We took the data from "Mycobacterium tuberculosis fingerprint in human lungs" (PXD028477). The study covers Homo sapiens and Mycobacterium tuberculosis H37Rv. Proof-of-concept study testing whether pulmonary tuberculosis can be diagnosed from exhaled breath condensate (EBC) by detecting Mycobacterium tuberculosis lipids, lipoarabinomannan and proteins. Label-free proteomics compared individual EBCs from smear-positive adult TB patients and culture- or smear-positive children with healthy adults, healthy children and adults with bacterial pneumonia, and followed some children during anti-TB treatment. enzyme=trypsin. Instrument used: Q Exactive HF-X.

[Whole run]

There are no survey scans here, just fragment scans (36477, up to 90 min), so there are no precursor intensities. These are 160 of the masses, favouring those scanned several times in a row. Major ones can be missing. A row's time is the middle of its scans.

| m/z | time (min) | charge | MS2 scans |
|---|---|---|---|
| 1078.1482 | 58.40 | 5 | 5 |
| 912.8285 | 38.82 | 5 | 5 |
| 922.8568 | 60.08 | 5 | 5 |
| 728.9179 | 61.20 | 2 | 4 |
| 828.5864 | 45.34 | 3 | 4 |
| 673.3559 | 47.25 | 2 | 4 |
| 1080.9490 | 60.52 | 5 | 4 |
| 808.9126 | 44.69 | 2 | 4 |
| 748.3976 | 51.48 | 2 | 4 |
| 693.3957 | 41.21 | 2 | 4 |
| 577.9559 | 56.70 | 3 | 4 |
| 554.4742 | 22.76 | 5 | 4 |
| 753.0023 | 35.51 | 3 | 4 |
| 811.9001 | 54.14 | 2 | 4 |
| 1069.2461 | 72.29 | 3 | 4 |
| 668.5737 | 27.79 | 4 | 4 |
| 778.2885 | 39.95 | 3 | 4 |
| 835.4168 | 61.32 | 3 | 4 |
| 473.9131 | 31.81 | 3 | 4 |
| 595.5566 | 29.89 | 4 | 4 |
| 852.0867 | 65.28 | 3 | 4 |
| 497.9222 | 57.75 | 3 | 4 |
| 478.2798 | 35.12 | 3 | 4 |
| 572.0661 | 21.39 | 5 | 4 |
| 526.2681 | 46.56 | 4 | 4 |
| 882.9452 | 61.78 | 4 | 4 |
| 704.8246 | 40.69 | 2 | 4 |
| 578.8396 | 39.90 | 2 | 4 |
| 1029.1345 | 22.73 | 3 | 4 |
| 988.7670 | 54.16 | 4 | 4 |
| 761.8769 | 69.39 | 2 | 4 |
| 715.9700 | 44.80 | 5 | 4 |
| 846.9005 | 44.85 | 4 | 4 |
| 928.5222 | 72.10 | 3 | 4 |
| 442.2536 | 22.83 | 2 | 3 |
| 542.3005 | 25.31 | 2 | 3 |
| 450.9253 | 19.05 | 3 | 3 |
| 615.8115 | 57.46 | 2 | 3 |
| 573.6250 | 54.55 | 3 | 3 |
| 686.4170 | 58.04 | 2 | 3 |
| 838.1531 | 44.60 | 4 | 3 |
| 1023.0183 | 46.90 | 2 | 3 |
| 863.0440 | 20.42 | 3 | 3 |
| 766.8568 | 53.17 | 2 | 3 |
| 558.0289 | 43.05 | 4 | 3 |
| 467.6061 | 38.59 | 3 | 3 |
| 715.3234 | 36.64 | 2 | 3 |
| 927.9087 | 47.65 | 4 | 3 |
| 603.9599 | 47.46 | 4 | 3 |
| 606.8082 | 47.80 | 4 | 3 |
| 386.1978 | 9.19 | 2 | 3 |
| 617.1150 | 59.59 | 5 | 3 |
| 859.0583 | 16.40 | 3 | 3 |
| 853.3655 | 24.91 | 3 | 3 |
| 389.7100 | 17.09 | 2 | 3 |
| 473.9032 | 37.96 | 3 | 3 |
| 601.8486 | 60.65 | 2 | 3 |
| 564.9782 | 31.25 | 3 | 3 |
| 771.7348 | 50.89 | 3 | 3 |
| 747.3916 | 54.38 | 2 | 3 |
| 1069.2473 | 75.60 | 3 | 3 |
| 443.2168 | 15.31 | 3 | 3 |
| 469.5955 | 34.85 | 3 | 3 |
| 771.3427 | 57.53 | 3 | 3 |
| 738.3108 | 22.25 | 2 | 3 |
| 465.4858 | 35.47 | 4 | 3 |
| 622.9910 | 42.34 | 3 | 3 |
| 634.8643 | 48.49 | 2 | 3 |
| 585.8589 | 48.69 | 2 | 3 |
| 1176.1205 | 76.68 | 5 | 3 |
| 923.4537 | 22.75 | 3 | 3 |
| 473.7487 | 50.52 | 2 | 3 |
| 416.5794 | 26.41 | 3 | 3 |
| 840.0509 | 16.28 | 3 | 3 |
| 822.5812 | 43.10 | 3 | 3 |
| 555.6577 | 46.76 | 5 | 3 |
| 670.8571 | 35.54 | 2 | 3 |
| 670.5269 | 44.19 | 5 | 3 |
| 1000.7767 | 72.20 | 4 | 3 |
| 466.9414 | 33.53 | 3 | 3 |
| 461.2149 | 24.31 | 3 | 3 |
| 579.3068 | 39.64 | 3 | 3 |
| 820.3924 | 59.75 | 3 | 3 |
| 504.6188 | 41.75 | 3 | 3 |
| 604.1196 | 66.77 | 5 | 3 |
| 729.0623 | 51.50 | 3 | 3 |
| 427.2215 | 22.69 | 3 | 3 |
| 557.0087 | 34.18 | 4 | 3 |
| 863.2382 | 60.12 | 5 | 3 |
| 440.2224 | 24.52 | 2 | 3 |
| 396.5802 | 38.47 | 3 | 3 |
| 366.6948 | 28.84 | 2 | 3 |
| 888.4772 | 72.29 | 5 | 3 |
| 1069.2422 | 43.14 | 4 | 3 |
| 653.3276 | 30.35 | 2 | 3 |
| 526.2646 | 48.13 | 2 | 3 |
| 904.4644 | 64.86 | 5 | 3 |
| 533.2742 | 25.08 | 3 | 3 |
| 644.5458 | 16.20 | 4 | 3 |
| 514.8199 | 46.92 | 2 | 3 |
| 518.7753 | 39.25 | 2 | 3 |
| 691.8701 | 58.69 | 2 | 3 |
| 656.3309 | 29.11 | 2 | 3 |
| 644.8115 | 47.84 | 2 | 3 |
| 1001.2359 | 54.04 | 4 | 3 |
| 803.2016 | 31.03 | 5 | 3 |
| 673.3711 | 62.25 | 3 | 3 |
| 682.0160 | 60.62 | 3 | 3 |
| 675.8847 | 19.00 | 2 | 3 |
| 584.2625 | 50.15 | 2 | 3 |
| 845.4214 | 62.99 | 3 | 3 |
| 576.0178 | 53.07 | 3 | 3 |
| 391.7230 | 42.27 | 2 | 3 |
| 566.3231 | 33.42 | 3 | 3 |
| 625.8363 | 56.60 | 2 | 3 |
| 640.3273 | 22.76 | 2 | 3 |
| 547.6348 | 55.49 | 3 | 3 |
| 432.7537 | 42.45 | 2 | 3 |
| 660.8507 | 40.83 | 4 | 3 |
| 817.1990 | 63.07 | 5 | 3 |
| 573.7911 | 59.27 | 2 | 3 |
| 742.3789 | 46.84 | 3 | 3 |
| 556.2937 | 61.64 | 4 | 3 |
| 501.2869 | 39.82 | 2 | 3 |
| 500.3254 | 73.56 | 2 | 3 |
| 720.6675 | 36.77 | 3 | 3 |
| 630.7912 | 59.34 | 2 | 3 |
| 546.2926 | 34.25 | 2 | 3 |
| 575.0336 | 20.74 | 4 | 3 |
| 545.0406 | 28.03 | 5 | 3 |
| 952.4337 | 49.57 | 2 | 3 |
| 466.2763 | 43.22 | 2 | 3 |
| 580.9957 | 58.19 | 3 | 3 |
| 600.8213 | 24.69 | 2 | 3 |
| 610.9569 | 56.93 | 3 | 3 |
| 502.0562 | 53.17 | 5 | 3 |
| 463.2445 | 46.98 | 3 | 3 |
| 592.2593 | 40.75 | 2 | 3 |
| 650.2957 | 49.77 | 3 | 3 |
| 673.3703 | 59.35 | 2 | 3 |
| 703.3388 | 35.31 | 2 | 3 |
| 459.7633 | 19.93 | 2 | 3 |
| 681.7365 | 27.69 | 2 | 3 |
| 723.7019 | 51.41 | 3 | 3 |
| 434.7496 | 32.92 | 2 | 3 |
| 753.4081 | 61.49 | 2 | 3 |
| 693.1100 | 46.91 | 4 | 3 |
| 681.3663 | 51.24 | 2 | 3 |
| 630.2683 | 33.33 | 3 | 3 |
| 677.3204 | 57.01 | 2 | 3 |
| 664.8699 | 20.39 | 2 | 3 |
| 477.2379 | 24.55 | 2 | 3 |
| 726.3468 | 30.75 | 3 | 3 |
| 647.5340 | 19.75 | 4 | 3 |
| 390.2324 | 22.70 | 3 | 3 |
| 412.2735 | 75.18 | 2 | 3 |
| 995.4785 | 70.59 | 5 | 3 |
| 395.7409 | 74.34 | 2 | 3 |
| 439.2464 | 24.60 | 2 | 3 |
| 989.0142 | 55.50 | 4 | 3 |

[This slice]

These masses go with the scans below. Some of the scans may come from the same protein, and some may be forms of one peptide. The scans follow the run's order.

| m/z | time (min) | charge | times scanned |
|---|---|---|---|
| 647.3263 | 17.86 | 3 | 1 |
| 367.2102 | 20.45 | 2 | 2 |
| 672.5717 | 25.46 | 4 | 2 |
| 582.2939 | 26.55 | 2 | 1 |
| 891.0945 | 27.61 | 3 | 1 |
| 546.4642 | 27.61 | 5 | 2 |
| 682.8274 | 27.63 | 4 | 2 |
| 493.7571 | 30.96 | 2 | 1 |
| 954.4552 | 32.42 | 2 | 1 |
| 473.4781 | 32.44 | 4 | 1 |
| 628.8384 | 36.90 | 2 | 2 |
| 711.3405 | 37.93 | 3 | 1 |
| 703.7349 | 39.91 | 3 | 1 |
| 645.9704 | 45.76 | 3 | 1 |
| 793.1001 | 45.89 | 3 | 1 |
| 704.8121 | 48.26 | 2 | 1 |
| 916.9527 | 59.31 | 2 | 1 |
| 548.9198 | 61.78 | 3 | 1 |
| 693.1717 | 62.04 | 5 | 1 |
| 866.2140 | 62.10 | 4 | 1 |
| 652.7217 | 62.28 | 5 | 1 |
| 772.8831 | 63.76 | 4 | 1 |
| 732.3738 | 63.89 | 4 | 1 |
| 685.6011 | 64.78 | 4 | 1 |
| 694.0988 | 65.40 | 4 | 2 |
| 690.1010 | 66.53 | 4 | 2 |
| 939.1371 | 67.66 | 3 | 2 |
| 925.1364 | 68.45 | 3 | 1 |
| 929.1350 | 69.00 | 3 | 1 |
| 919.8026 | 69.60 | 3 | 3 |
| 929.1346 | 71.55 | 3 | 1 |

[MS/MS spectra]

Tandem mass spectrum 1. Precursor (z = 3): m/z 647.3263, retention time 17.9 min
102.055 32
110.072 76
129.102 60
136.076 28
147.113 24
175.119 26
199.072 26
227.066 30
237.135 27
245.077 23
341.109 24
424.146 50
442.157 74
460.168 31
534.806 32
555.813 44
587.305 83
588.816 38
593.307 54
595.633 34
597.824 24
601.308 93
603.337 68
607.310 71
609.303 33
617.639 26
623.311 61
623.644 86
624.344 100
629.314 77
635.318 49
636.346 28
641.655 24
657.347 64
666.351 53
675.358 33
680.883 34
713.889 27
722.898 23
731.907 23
Ranked matches: none found

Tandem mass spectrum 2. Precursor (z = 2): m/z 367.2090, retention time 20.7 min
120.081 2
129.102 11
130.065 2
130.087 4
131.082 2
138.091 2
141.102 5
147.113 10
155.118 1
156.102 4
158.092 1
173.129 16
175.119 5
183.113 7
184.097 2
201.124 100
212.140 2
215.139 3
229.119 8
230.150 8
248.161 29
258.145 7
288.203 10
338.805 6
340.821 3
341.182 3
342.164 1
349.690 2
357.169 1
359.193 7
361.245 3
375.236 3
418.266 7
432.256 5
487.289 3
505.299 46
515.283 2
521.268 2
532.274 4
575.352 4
Ranked matches: {"DLSGITK": 0.99}
Ion assignments: 201.124 (a2); 505.299 (y5); 248.161 (y2); 129.102 (y1-H2O); 147.113 (y1); 230.150 (y2-H2O); 229.119 (b2); 418.266 (y4); 359.193 (internal SGIT); 258.145 (internal LSG); 130.087 (y1-NH3); 487.289 (y5-H2O); 215.139 (internal IT); 361.245 (y3)

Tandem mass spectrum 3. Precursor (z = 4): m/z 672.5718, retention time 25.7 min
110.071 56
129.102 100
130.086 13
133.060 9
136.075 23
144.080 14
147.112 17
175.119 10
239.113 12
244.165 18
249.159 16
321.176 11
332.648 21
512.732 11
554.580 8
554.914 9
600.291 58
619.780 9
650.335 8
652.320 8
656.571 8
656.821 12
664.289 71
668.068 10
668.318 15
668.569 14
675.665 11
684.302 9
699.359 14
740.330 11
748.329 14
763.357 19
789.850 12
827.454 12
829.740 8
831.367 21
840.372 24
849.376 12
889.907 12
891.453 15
Ranked matches: {"HTTERDFHVDEQTTVKVPMM[Oxidation]NR": 0.50, "HTTERDFHVDEQTTVKVPM[Oxidation]MNR": 0.45}
Ion assignments, assuming the first: 664.289 (y5); 600.291 (y5-CH4SO); 110.071 (immonium H); 840.372 (b14-H2O++); 332.648 (y5++); 763.357 (y6); 891.453 (y7); 668.318 (precursor-NH3++++); 668.569 (precursor-NH3++++ M+1); 748.329 (b12++); 699.359 (y6-CH4SO); 889.907 (b15-H2O++); 239.113 (b2); 789.850 (b13-H2O++); 656.821 (precursor-CH4SO++++ M+1); 849.376 (b14++); 827.454 (y7-CH4SO); 512.732 (b8++); 740.330 (b6); 668.068 (precursor-H2O++++); 175.119 (y1); 684.302 (b11++); 619.780 (b10++); 656.571 (precursor-CH4SO++++)

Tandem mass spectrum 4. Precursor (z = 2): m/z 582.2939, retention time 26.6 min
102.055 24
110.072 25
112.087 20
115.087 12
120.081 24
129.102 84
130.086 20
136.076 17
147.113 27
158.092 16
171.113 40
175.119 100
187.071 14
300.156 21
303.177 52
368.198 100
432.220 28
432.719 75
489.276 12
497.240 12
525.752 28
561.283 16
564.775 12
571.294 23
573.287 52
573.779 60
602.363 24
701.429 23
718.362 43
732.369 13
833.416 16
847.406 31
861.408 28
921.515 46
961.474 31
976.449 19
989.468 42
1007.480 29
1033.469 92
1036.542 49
Ranked matches: {"LGEEFREGAR": 0.99}
Ion assignments: 175.119 (y1); 368.198 (y6++); 1033.469 (y9-NH3); 432.719 (y7++); 573.779 (precursor-NH3++); 573.287 (precursor-H2O++); 303.177 (y3); 718.362 (y6-NH3); 989.468 (b9); 171.113 (b2); 847.406 (y7-NH3); 961.474 (a9); 525.752 (y9++); 861.408 (b7); 432.220 (y4); 120.081 (immonium F); 102.055 (immonium E); 571.294 (y5-NH3); 300.156 (b3); 112.087 (immonium R-NH3); 976.449 (y8-NH3); 158.092 (y1-NH3); 833.416 (a7); 187.071 (internal GE); 732.369 (b6); 497.240 (y8++)

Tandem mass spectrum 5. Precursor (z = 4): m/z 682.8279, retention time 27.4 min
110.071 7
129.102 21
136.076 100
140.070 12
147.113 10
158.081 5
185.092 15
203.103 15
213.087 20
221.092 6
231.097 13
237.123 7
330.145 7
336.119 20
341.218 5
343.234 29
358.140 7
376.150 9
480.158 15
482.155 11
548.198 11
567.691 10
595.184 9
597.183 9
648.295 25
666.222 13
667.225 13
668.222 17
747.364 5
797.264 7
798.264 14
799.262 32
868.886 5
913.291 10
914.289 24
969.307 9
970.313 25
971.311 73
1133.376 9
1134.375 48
Ranked matches: {"HTTERDFHVDEQTTVK[Carbamidomethyl]VPMMNR": 0.10, "HTTERDFH[Carbamidomethyl]VDEQTTVKVPMMNR": 0.10, "H[Carbamidomethyl]TTERDFHVDEQTTVKVPMMNR": 0.10}
Ion assignments, assuming the first: 648.295 (y5); 110.071 (immonium H); 747.364 (y6)

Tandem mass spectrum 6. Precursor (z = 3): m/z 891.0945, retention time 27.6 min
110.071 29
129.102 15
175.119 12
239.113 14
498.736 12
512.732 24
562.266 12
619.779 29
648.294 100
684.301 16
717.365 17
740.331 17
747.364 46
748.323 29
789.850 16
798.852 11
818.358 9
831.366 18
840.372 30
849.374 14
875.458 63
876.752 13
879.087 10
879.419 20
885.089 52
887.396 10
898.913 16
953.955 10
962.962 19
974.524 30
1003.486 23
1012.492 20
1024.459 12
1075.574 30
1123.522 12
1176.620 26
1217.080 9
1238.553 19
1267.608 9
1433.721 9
Ranked matches: {"HTTERDFHVDEQTTVKVPMMNR": 0.99}
Ion assignments: 648.294 (y5); 875.458 (y7); 885.089 (precursor-H2O+++); 747.364 (y6); 974.524 (y8); 840.372 (b14-H2O++); 1075.574 (y9); 748.323 (b12++); 619.779 (b10++); 110.071 (immonium H); 1176.620 (y10); 512.732 (b8++); 1003.486 (b17-H2O++); 1012.492 (b17++); 1238.553 (b10); 962.962 (b16++); 717.365 (y12++); 740.331 (b6); 684.301 (b11++); 898.913 (b15++); 789.850 (b13-H2O++); 849.374 (b14++); 239.113 (b2); 1024.459 (b8); 175.119 (y1); 562.266 (b9++); 1123.522 (b9); 798.852 (b13++); 887.396 (b7); 953.955 (b16-H2O++); 1217.080 (y20++); 1433.721 (y12); 1267.608 (y21++)

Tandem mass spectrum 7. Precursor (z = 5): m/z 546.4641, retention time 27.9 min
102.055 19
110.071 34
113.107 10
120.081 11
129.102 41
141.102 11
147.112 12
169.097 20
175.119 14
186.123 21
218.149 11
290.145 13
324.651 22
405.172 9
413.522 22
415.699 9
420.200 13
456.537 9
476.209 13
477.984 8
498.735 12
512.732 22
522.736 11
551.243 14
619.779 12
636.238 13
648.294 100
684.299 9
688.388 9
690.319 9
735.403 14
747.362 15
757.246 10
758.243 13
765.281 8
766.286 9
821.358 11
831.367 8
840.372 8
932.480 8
Ranked matches: {"HTTERDFHVDEQTTVK[Carbamidomethyl]VPMMNR": 0.40}
Ion assignments: 648.294 (y5); 110.071 (immonium H); 413.522 (b10+++); 512.732 (b8++); 324.651 (y5++); 102.055 (immonium E); 747.362 (y6); 175.119 (y1); 551.243 (y4); 420.200 (y3); 619.779 (b10++); 120.081 (immonium F); 684.299 (b11++); 456.537 (b11+++); 932.480 (y7); 840.372 (b14-H2O++)

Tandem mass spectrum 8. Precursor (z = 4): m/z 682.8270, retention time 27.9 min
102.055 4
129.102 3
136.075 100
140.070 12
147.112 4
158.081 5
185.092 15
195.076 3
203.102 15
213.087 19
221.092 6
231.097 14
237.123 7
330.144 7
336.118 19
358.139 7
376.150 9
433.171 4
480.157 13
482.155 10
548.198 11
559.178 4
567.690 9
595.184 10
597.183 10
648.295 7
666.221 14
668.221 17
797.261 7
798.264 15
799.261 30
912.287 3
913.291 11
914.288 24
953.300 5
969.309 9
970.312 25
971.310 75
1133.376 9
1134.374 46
Ranked matches: unidentified

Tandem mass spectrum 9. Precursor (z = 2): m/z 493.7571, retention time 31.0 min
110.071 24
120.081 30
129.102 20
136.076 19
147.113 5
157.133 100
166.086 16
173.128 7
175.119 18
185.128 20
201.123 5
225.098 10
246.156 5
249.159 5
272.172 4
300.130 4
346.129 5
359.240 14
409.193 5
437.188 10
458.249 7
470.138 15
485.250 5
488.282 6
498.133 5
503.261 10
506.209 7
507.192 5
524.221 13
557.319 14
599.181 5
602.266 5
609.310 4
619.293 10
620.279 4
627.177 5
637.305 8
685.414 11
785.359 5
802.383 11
Ranked matches: {"AINGQHSLF": 0.50}
Ion assignments: 157.133 (a2); 120.081 (immonium F); 110.071 (immonium H); 185.128 (b2); 166.086 (y1); 802.383 (y7); 225.098 (internal HS); 437.188 (internal NGQH); 503.261 (y4); 173.128 (internal SL-CO); 485.250 (precursor-NH3++); 785.359 (y7-NH3); 201.123 (internal SL); 300.130 (internal NGQ)

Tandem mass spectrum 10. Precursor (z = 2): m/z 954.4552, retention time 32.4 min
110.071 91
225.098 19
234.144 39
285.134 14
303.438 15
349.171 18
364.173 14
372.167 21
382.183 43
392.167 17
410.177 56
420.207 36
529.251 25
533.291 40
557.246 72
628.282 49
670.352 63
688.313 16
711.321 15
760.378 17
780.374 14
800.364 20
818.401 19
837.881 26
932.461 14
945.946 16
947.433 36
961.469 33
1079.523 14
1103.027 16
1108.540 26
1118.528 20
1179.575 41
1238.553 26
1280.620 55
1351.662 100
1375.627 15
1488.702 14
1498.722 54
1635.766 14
Ranked matches: {"ANSHFATAFYQHLADSK": 0.99}
Ion assignments: 1351.662 (y12); 110.071 (immonium H); 557.246 (b5); 670.352 (y6); 410.177 (b4); 1280.620 (y11); 1498.722 (y13); 628.282 (b6); 382.183 (a4); 1179.575 (y10); 533.291 (y5); 234.144 (y2); 420.207 (y4); 947.433 (b9); 961.469 (y8); 1238.553 (b11); 1108.540 (y9); 837.881 (b15++); 529.251 (a5); 372.167 (internal SHF); 800.364 (b8); 225.098 (internal SH); 818.401 (y14++); 349.171 (y3); 392.167 (b4-H2O); 688.313 (b12++); 945.946 (precursor-NH3++); 1375.627 (b12); 711.321 (b7-H2O); 1635.766 (y14); 780.374 (b14++); 285.134 (internal HF); 1488.702 (b13)

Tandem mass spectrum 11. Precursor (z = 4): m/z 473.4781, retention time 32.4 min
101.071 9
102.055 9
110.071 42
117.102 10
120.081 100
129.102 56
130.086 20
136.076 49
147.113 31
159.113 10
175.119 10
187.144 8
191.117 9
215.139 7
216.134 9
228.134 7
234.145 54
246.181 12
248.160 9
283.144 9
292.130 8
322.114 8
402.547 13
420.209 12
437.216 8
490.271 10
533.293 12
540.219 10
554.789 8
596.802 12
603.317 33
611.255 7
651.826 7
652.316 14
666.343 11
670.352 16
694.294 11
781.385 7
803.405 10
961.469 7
Ranked matches: {"AN[Ammonia-loss]SHFATAFYQHLADSK": 0.35}
Ion assignments: 120.081 (immonium F); 129.102 (y1-H2O); 234.145 (y2); 136.076 (immonium Y); 110.071 (immonium H); 147.113 (y1); 130.086 (y1-NH3); 670.352 (y6); 533.293 (y5); 420.209 (y4); 694.294 (b7-H2O); 540.219 (b5); 101.071 (immonium Q); 216.134 (y2-H2O); 292.130 (internal YQ); 437.216 (internal HLAD); 322.114 (internal N[Ammonia-loss]SH); 611.255 (b6); 961.469 (y8); 781.385 (y7-NH3)

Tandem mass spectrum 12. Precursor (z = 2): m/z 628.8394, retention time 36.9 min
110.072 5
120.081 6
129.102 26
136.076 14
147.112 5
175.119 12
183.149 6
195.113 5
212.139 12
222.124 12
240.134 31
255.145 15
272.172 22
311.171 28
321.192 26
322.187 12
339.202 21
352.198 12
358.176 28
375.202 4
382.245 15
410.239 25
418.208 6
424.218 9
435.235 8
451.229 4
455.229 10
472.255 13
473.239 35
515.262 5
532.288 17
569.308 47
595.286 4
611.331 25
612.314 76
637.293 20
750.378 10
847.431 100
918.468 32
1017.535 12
Ranked matches: {"[Gln->pyro-Glu]-QKVAPLGEEFR": 0.90}
Ion assignments: 847.431 (y7); 918.468 (y8); 240.134 (b2); 321.192 (b3-H2O); 410.239 (b4); 339.202 (b3); 637.293 (y5); 382.245 (a4); 175.119 (y1); 1017.535 (y9); 212.139 (a2); 222.124 (b2-H2O); 322.187 (y2); 750.378 (y6); 424.218 (y7++); 120.081 (immonium F); 451.229 (y3)

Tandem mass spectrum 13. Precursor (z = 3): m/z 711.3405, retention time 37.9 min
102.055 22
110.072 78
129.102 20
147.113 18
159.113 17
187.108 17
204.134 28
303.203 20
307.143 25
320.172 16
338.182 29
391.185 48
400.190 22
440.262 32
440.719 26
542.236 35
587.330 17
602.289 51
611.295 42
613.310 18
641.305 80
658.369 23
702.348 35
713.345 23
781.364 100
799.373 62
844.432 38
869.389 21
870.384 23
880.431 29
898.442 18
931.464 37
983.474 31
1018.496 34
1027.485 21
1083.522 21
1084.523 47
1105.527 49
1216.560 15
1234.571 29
Ranked matches: none found

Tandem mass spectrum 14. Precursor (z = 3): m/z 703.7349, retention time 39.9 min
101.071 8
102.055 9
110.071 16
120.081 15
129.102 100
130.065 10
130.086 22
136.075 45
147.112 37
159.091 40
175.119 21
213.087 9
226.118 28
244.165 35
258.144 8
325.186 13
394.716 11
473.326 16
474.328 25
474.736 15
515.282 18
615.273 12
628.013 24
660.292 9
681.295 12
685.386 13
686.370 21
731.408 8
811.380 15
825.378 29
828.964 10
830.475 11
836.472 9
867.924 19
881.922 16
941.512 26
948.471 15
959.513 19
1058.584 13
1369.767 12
Ranked matches: no confident match

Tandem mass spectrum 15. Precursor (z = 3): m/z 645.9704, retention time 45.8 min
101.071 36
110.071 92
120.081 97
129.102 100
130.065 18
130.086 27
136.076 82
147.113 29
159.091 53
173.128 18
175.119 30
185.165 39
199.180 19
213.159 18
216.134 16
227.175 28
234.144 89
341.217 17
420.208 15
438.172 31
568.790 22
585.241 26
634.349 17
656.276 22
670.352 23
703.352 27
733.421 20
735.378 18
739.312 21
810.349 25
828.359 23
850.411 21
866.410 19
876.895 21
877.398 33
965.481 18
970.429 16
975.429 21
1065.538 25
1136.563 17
Against scan 10, the neutral mass is about 27.99 Da heavier. Recurring here: that scan's y2, y4 and y6. Shifted by that mass: scan 10's b4 to 438.172, b5 to 585.241, b6 to 656.276, b8 to 828.359, b9 to 975.429.
Ranked matches: {"[Formyl]-ANSHFATAFYQHLADSK": 0.60, "ANS[Formyl]HFATAFYQHLADSK": 0.25}
Ion assignments, assuming the first: 129.102 (y1-H2O); 120.081 (immonium F); 110.071 (immonium H); 234.144 (y2); 136.076 (immonium Y); 101.071 (immonium Q); 438.172 (b4); 147.113 (y1); 130.086 (y1-NH3); 585.241 (b5); 810.349 (b8-H2O); 670.352 (y6); 828.359 (b8); 656.276 (b6); 739.312 (b7-H2O); 975.429 (b9); 216.134 (y2-H2O); 420.208 (y4)

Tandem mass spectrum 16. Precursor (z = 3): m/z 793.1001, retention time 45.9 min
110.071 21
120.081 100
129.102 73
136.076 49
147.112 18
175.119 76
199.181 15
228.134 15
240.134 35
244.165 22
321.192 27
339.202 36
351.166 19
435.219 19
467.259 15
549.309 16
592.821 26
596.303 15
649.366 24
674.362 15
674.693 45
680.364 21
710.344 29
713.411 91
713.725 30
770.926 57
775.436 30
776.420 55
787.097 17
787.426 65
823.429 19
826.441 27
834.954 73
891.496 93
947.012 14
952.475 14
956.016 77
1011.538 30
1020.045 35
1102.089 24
Ranked matches: unassigned

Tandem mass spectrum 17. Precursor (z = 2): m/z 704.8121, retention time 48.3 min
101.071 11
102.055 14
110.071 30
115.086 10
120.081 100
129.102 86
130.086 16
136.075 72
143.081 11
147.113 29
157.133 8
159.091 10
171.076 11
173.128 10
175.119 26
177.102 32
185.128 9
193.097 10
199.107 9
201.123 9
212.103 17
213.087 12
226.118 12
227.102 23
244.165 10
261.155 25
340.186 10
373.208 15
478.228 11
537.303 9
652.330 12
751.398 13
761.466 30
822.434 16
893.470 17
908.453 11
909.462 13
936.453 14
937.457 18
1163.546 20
Ranked matches: unknown

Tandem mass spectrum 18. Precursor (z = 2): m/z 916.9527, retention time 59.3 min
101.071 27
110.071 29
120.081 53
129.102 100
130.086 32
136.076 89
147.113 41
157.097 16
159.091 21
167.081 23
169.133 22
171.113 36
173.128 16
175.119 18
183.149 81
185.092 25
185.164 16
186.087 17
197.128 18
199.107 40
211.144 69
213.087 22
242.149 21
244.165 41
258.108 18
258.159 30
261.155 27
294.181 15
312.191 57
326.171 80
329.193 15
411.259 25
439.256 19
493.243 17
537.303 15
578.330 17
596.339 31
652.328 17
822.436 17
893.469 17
Ranked matches: no peptide assigned

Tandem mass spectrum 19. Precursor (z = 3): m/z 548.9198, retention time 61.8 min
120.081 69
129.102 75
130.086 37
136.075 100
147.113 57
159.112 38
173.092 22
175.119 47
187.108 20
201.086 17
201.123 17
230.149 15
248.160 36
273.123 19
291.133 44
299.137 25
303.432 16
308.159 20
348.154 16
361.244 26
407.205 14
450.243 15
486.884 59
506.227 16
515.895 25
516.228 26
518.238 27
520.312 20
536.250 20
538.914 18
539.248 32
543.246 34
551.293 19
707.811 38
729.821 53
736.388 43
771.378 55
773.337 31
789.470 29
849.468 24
Ranked matches: unknown

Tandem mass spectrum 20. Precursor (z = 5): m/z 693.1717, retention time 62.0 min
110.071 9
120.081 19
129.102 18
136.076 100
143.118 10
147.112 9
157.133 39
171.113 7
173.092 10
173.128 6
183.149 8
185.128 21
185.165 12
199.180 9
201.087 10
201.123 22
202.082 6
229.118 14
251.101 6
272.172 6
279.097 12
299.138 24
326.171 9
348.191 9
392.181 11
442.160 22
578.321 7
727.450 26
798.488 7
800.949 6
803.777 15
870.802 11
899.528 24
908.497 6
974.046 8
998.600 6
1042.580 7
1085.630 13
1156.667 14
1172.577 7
Ranked matches: {"ALYYDLISNPDIHGTYKDLLASVTAPQKNLK": 0.90}
Ion assignments: 136.076 (immonium Y); 157.133 (a2); 727.450 (y6); 899.528 (y8); 201.123 (internal IS); 442.160 (internal YYD); 185.128 (b2); 129.102 (y1-H2O); 803.777 (y22+++); 229.118 (internal DL); 1156.667 (y11); 1085.630 (y10); 279.097 (internal YD); 392.181 (internal YDL); 870.802 (y24+++); 173.092 (internal TA); 110.071 (immonium H); 348.191 (b3); 326.171 (internal PDI); 147.112 (y1); 974.046 (y18++); 798.488 (y7); 1042.580 (y19++); 998.600 (y9); 251.101 (internal YD-CO); 908.497 (y25+++); 202.082 (internal SN); 173.128 (internal IS-CO)

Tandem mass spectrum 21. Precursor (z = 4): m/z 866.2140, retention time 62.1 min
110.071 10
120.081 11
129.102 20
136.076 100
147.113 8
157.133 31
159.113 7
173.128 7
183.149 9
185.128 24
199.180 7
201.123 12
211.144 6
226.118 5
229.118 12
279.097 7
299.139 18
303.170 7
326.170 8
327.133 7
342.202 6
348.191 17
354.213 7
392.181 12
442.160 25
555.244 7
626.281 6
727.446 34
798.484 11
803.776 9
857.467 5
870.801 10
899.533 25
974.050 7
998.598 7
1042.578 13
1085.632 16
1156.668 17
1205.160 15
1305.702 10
The same neutral mass as scan 20, at another charge and at about the same time. Shared peaks include scan 20's y8, y9, y10, y11, y18++, y19++, y22+++ and y24+++.
Ranked matches: {"ALYYDLISNPDIHGTYKDLLASVTAPQKNLK": 0.90}
Ion assignments: 136.076 (immonium Y); 727.446 (y6); 157.133 (a2); 899.533 (y8); 442.160 (internal YYD); 185.128 (b2); 129.102 (y1-H2O); 299.139 (internal YY-CO); 348.191 (b3); 1156.668 (y11); 1085.632 (y10); 1205.160 (y22++); 1042.578 (y19++); 229.118 (internal DL); 201.123 (internal IS); 392.181 (internal YDL); 798.484 (y7); 870.801 (y24+++); 110.071 (immonium H); 1305.702 (y24++); 803.776 (y22+++); 147.113 (y1); 326.170 (internal PDI); 327.133 (internal YY); 173.128 (internal IS-CO); 555.244 (internal LYYD); 998.598 (y9); 974.050 (y18++); 354.213 (internal PQK); 279.097 (internal YD); 626.281 (b5); 342.202 (internal DLI); 226.118 (internal PQ)

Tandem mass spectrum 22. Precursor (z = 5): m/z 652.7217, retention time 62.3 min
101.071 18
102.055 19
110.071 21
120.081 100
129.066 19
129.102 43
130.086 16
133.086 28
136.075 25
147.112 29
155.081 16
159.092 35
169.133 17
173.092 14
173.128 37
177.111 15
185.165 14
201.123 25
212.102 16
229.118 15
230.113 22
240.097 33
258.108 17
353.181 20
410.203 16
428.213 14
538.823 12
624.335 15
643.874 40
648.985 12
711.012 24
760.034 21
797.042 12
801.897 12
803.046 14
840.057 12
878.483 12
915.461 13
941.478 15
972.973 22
Ranked matches: {"EQLGPVTQEFWDNLEKETASLRQEM[Oxidation]HK": 0.90}
Ion assignments: 120.081 (immonium F); 129.102 (y1-H2O); 173.128 (internal VT-CO); 159.092 (immonium W); 240.097 (b2-H2O); 147.112 (y1); 201.123 (internal VT); 711.012 (y17+++); 972.973 (y16++); 230.113 (a2); 110.071 (immonium H); 760.034 (y18+++); 353.181 (b3-H2O); 102.055 (a1); 101.071 (immonium Q); 258.108 (b2); 130.086 (y1-NH3); 155.081 (internal GP); 410.203 (b4-H2O); 624.335 (b6); 803.046 (y19+++); 173.092 (internal TA); 428.213 (b4); 915.461 (y15++); 801.897 (y13++); 648.985 (y16+++)

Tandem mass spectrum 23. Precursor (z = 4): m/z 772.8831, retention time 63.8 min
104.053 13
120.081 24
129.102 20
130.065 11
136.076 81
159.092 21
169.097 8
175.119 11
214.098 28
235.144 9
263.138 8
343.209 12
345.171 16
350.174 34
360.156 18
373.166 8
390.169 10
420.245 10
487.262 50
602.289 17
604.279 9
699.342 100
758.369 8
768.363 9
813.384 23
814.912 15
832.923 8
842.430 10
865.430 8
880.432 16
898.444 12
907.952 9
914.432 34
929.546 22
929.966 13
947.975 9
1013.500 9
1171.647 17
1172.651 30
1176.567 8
Ranked matches: {"TPK[Hex]FFKPAMPFDLMVYVTNPDGSPAR": 0.25, "TPKFFK[Hex]PAMPFDLMVYVTNPDGSPAR": 0.15}
Ion assignments, assuming the first: 699.342 (y7); 136.076 (immonium Y); 487.262 (y5); 350.174 (y7++); 914.432 (y9); 120.081 (immonium F); 813.384 (y8); 360.156 (internal PFD); 602.289 (y6); 104.053 (immonium M); 898.444 (b14-H2O++); 343.209 (y3); 175.119 (y1); 604.279 (internal PFDLM); 1013.500 (y10); 235.144 (internal VY-CO); 947.975 (b15-H2O++); 1176.567 (y11); 832.923 (b13-H2O++); 263.138 (internal VY); 169.097 (internal PA)

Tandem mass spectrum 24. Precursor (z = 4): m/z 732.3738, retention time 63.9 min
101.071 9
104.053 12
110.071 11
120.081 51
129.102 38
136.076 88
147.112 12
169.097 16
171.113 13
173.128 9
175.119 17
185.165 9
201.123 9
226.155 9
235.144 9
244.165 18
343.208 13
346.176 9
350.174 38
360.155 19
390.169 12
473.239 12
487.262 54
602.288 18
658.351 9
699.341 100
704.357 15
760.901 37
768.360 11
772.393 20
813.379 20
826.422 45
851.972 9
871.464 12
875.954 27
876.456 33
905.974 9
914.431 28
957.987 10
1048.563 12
Ranked matches: {"TPKFFKPAMPFDLMVYVTNPDGSPAR": 0.90}
Ion assignments: 699.341 (y7); 136.076 (immonium Y); 487.262 (y5); 120.081 (immonium F); 826.422 (b14++); 350.174 (y7++); 760.901 (b13++); 876.456 (b15++ M+1); 914.431 (y9); 875.954 (b15++); 813.379 (y8); 360.155 (internal PFD); 602.288 (y6); 175.119 (y1); 169.097 (internal PA); 704.357 (b12++); 171.113 (a2); 343.208 (y3); 104.053 (immonium M); 1048.563 (b9); 473.239 (internal PFDL); 201.123 (internal VT); 226.155 (internal PK); 173.128 (internal VT-CO)

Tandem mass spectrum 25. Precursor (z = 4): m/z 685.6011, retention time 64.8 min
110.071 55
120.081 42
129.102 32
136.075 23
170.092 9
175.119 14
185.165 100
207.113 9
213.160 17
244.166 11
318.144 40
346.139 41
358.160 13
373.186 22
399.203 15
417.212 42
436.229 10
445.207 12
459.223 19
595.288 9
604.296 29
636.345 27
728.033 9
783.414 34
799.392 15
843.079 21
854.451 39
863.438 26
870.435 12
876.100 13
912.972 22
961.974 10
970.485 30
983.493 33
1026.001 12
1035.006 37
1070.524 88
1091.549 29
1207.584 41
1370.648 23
Ranked matches: {"LVD[Dehydrated]TFLEDVKNLYHSEAFSINFR": 0.45, "LVDT[Dehydrated]FLEDVKNLYHSEAFSINFR": 0.40}
Ion assignments, assuming the first: 185.165 (a2); 1070.524 (y9); 110.071 (immonium H); 120.081 (immonium F); 1207.584 (y10); 346.139 (internal D[Dehydrated]TF); 854.451 (y7); 1035.006 (y17++); 783.414 (y6); 983.493 (y8); 970.485 (y16++); 604.296 (y10++); 1091.549 (y18++); 636.345 (y5); 863.438 (y14++); 1370.648 (y11); 136.075 (immonium Y); 912.972 (y15++); 843.079 (y21+++); 459.223 (internal D[Dehydrated]TFL); 213.160 (b2); 799.392 (y13++); 175.119 (y1); 358.160 (internal LED); 876.100 (y22+++); 1026.001 (y17-H2O++); 445.207 (internal VD[Dehydrated]TF); 870.435 (b15-NH3++); 436.229 (y3); 961.974 (y16-NH3++); 728.033 (y18+++); 595.288 (y10-H2O++)

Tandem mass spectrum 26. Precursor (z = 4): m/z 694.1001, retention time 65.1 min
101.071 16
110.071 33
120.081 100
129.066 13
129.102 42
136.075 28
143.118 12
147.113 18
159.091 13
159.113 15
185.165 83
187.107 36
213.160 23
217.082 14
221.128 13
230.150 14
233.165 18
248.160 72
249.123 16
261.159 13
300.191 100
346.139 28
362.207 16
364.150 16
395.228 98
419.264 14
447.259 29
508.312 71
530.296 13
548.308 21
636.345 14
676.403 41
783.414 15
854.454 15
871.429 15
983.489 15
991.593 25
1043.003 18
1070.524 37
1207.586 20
Ranked matches: no peptide assigned

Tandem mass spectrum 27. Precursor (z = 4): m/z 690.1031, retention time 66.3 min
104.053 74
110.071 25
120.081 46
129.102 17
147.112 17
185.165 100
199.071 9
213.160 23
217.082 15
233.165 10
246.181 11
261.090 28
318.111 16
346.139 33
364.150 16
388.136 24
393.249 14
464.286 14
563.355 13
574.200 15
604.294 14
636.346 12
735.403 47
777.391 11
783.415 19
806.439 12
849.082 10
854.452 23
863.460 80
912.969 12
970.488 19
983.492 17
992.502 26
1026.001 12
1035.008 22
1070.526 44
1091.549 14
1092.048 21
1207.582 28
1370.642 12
Ranked matches: {"LVDTFLEDVKNLYHSEAFSINFR": 0.99}
Ion assignments: 185.165 (a2); 120.081 (immonium F); 1070.526 (y9); 346.139 (internal DTF-H2O); 1207.582 (y10); 110.071 (immonium H); 213.160 (b2); 854.452 (y7); 1035.008 (y17++); 1092.048 (y18++ M+1); 970.488 (y16++); 783.415 (y6); 983.492 (y8); 364.150 (internal DTF); 217.082 (internal DT); 1091.549 (y18++); 604.294 (y10++); 636.346 (y5); 1370.642 (y11); 1026.001 (y17-H2O++); 912.969 (y15++); 849.082 (y21+++); 199.071 (internal DT-H2O)

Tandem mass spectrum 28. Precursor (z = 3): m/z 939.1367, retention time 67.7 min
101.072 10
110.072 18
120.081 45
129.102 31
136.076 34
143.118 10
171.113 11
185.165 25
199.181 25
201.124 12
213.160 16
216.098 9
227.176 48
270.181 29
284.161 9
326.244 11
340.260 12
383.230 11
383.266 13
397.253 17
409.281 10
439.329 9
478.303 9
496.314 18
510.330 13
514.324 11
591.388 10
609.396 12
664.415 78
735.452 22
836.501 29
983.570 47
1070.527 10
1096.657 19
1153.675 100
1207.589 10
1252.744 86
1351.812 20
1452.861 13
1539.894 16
Ranked matches: {"LVDTFLEDVK[Carboxymethyl]NLYHSEAFSINFR": 0.30}
Ion assignments: 120.081 (immonium F); 136.076 (immonium Y); 185.165 (a2); 110.072 (immonium H); 213.160 (b2); 1070.527 (y9); 1207.589 (y10)

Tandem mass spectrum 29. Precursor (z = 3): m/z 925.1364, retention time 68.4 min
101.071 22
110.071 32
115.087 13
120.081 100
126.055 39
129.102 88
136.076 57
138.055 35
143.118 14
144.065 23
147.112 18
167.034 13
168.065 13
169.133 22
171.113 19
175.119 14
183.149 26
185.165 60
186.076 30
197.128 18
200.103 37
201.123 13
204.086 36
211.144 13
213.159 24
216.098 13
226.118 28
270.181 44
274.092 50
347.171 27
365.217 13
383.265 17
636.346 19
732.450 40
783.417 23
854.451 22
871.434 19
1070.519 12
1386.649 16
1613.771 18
Ranked matches: {"LVDTFLEDVKNLYH[Oxidation]SEAFSINFR": 0.40}
Ion assignments: 120.081 (immonium F); 185.165 (a2); 136.076 (immonium Y); 110.071 (immonium H); 213.159 (b2); 783.417 (y6); 854.451 (y7); 636.346 (y5); 871.434 (y14++); 1613.771 (y13); 1386.649 (y11); 175.119 (y1); 1070.519 (y9)

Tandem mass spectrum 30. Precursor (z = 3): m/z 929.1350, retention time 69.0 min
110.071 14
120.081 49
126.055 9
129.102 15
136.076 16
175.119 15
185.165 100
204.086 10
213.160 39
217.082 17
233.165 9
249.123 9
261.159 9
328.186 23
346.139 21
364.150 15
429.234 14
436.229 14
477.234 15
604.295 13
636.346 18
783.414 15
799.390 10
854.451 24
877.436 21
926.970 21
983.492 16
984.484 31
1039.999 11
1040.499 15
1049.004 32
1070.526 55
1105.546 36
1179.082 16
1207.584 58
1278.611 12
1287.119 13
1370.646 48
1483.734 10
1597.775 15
Relative to scan 27, the neutral mass is about 28.00 Da heavier. Shared peaks include that scan's y5, y6, y7, y8, y9, y10, y10++ and y11. Moved by the same mass, divided by the ion's charge: that scan's y15++ to 926.970, y16++ to 984.484, y17++ to 1049.004, y18++ to 1105.546.
Ranked matches: {"LVDTFLEDVK[Formyl]NLYHSEAFSINFR": 0.90}
Ion assignments: 185.165 (a2); 1207.584 (y10); 1070.526 (y9); 120.081 (immonium F); 1370.646 (y11); 213.160 (b2); 1105.546 (y18++); 1049.004 (y17++); 984.484 (y16++); 854.451 (y7); 328.186 (b3); 346.139 (internal DTF-H2O); 877.436 (y14++); 926.970 (y15++); 636.346 (y5); 217.082 (internal DT); 136.076 (immonium Y); 1179.082 (y19++); 983.492 (y8); 477.234 (internal DTFL); 175.119 (y1); 1040.499 (y17-NH3++); 783.414 (y6); 364.150 (internal DTF); 1597.775 (y13); 429.234 (b4); 436.229 (y3); 110.071 (immonium H); 1287.119 (y21++); 604.295 (y10++); 1278.611 (y21-NH3++); 1039.999 (y17-H2O++); 799.390 (y13++); 1483.734 (y12); 249.123 (internal TF); 233.165 (internal FL-CO); 261.159 (internal FL)

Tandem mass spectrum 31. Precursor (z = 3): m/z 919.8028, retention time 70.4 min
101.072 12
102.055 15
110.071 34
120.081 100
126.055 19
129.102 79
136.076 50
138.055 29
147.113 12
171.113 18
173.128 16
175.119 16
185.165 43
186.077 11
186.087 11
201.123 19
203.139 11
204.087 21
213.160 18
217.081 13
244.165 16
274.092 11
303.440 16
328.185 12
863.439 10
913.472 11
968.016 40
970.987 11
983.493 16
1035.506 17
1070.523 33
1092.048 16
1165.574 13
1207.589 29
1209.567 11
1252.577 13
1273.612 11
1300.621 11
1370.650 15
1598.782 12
The same neutral mass as scan 27, in a different charge state, but 4 min later. Recurring here: that scan's b2, y8, y9, y10 and y11.
Ranked matches: {"LVDTFLEDVKNLYHSEAFSINFR": 0.90}
Ion assignments: 120.081 (immonium F); 136.076 (immonium Y); 185.165 (a2); 110.071 (immonium H); 1070.523 (y9); 1207.589 (y10); 201.123 (internal SI); 213.160 (b2); 173.128 (internal SI-CO); 175.119 (y1); 983.493 (y8); 1370.650 (y11); 102.055 (immonium E); 217.081 (internal DT); 328.185 (b3); 863.439 (y14++)

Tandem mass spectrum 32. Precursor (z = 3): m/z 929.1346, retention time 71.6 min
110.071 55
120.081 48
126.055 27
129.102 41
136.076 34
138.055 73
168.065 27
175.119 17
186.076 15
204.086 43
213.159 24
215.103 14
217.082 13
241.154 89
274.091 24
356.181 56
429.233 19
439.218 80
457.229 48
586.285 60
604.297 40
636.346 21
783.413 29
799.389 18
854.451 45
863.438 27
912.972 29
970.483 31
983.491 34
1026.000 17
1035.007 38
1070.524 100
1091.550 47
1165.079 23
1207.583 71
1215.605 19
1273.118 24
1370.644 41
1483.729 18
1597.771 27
The same precursor as scan 30, but 3 min later. A modification may sit on another residue here, which would move the fragments between the two sites. Shared peaks include that scan's y7, y8, y9, y10, y11, y12, y13 and y13++.
Ranked matches: {"[Formyl]-LVDTFLEDVKNLYHSEAFSINFR": 0.90}
Ion assignments: 1070.524 (y9); 241.154 (b2); 439.218 (b4-H2O); 1207.583 (y10); 586.285 (b5-H2O); 356.181 (b3); 110.071 (immonium H); 120.081 (immonium F); 457.229 (b4); 1091.550 (y18++); 854.451 (y7); 1370.644 (y11); 604.297 (b5); 1035.007 (y17++); 983.491 (y8); 136.076 (immonium Y); 970.483 (y16++); 783.413 (y6); 912.972 (y15++); 1597.771 (y13); 863.438 (y14++); 213.159 (a2); 1273.118 (y21++); 1165.079 (y19++); 636.346 (y5); 1215.605 (y20++); 429.233 (a4); 799.389 (y13++); 1483.729 (y12); 1026.000 (y17-H2O++); 175.119 (y1); 215.103 (internal VD); 217.082 (internal DT)

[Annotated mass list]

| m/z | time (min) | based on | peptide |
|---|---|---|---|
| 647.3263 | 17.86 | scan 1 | unknown |
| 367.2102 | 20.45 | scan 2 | DLSGITK |
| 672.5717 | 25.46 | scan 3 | HTTERDFHVDEQTTVKVPMM[Oxidation]NR (site uncertain) |
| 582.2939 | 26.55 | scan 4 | LGEEFREGAR |
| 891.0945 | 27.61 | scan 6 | HTTERDFHVDEQTTVKVPMMNR |
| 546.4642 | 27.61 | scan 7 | HTTERDFHVDEQTTVK[Carbamidomethyl]VPMMNR (only a guess) |
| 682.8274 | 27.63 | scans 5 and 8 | HTTERDFHVDEQTTVK[Carbamidomethyl]VPMMNR (only a guess) |
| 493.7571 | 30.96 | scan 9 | AINGQHSLF (uncertain) |
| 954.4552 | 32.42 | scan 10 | ANSHFATAFYQHLADSK |
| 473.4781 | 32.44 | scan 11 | AN[Ammonia-loss]SHFATAFYQHLADSK (only a guess) |
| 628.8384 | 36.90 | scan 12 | [Gln->pyro-Glu]-QKVAPLGEEFR |
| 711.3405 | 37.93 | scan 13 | unknown |
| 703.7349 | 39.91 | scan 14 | unknown |
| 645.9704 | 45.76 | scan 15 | [Formyl]-ANSHFATAFYQHLADSK (site uncertain) |
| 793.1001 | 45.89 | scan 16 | unknown |
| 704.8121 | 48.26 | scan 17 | unknown |
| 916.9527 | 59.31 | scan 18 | unknown |
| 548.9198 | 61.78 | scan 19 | unknown |
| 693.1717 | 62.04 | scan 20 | ALYYDLISNPDIHGTYKDLLASVTAPQKNLK |
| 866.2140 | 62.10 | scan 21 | ALYYDLISNPDIHGTYKDLLASVTAPQKNLK |
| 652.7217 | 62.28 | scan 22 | EQLGPVTQEFWDNLEKETASLRQEM[Oxidation]HK |
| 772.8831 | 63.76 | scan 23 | TPK[Hex]FFKPAMPFDLMVYVTNPDGSPAR (only a guess) |
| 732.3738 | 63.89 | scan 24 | TPKFFKPAMPFDLMVYVTNPDGSPAR |
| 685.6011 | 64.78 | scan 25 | LVD[Dehydrated]TFLEDVKNLYHSEAFSINFR (site uncertain) |
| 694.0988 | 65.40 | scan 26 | unknown |
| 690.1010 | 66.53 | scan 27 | LVDTFLEDVKNLYHSEAFSINFR |
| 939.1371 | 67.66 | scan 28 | LVDTFLEDVK[Carboxymethyl]NLYHSEAFSINFR (only a guess) |
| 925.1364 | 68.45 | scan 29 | LVDTFLEDVKNLYH[Oxidation]SEAFSINFR (only a guess) |
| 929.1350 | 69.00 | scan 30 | LVDTFLEDVK[Formyl]NLYHSEAFSINFR |
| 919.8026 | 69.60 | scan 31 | LVDTFLEDVKNLYHSEAFSINFR |
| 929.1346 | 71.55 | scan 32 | [Formyl]-LVDTFLEDVKNLYHSEAFSINFR |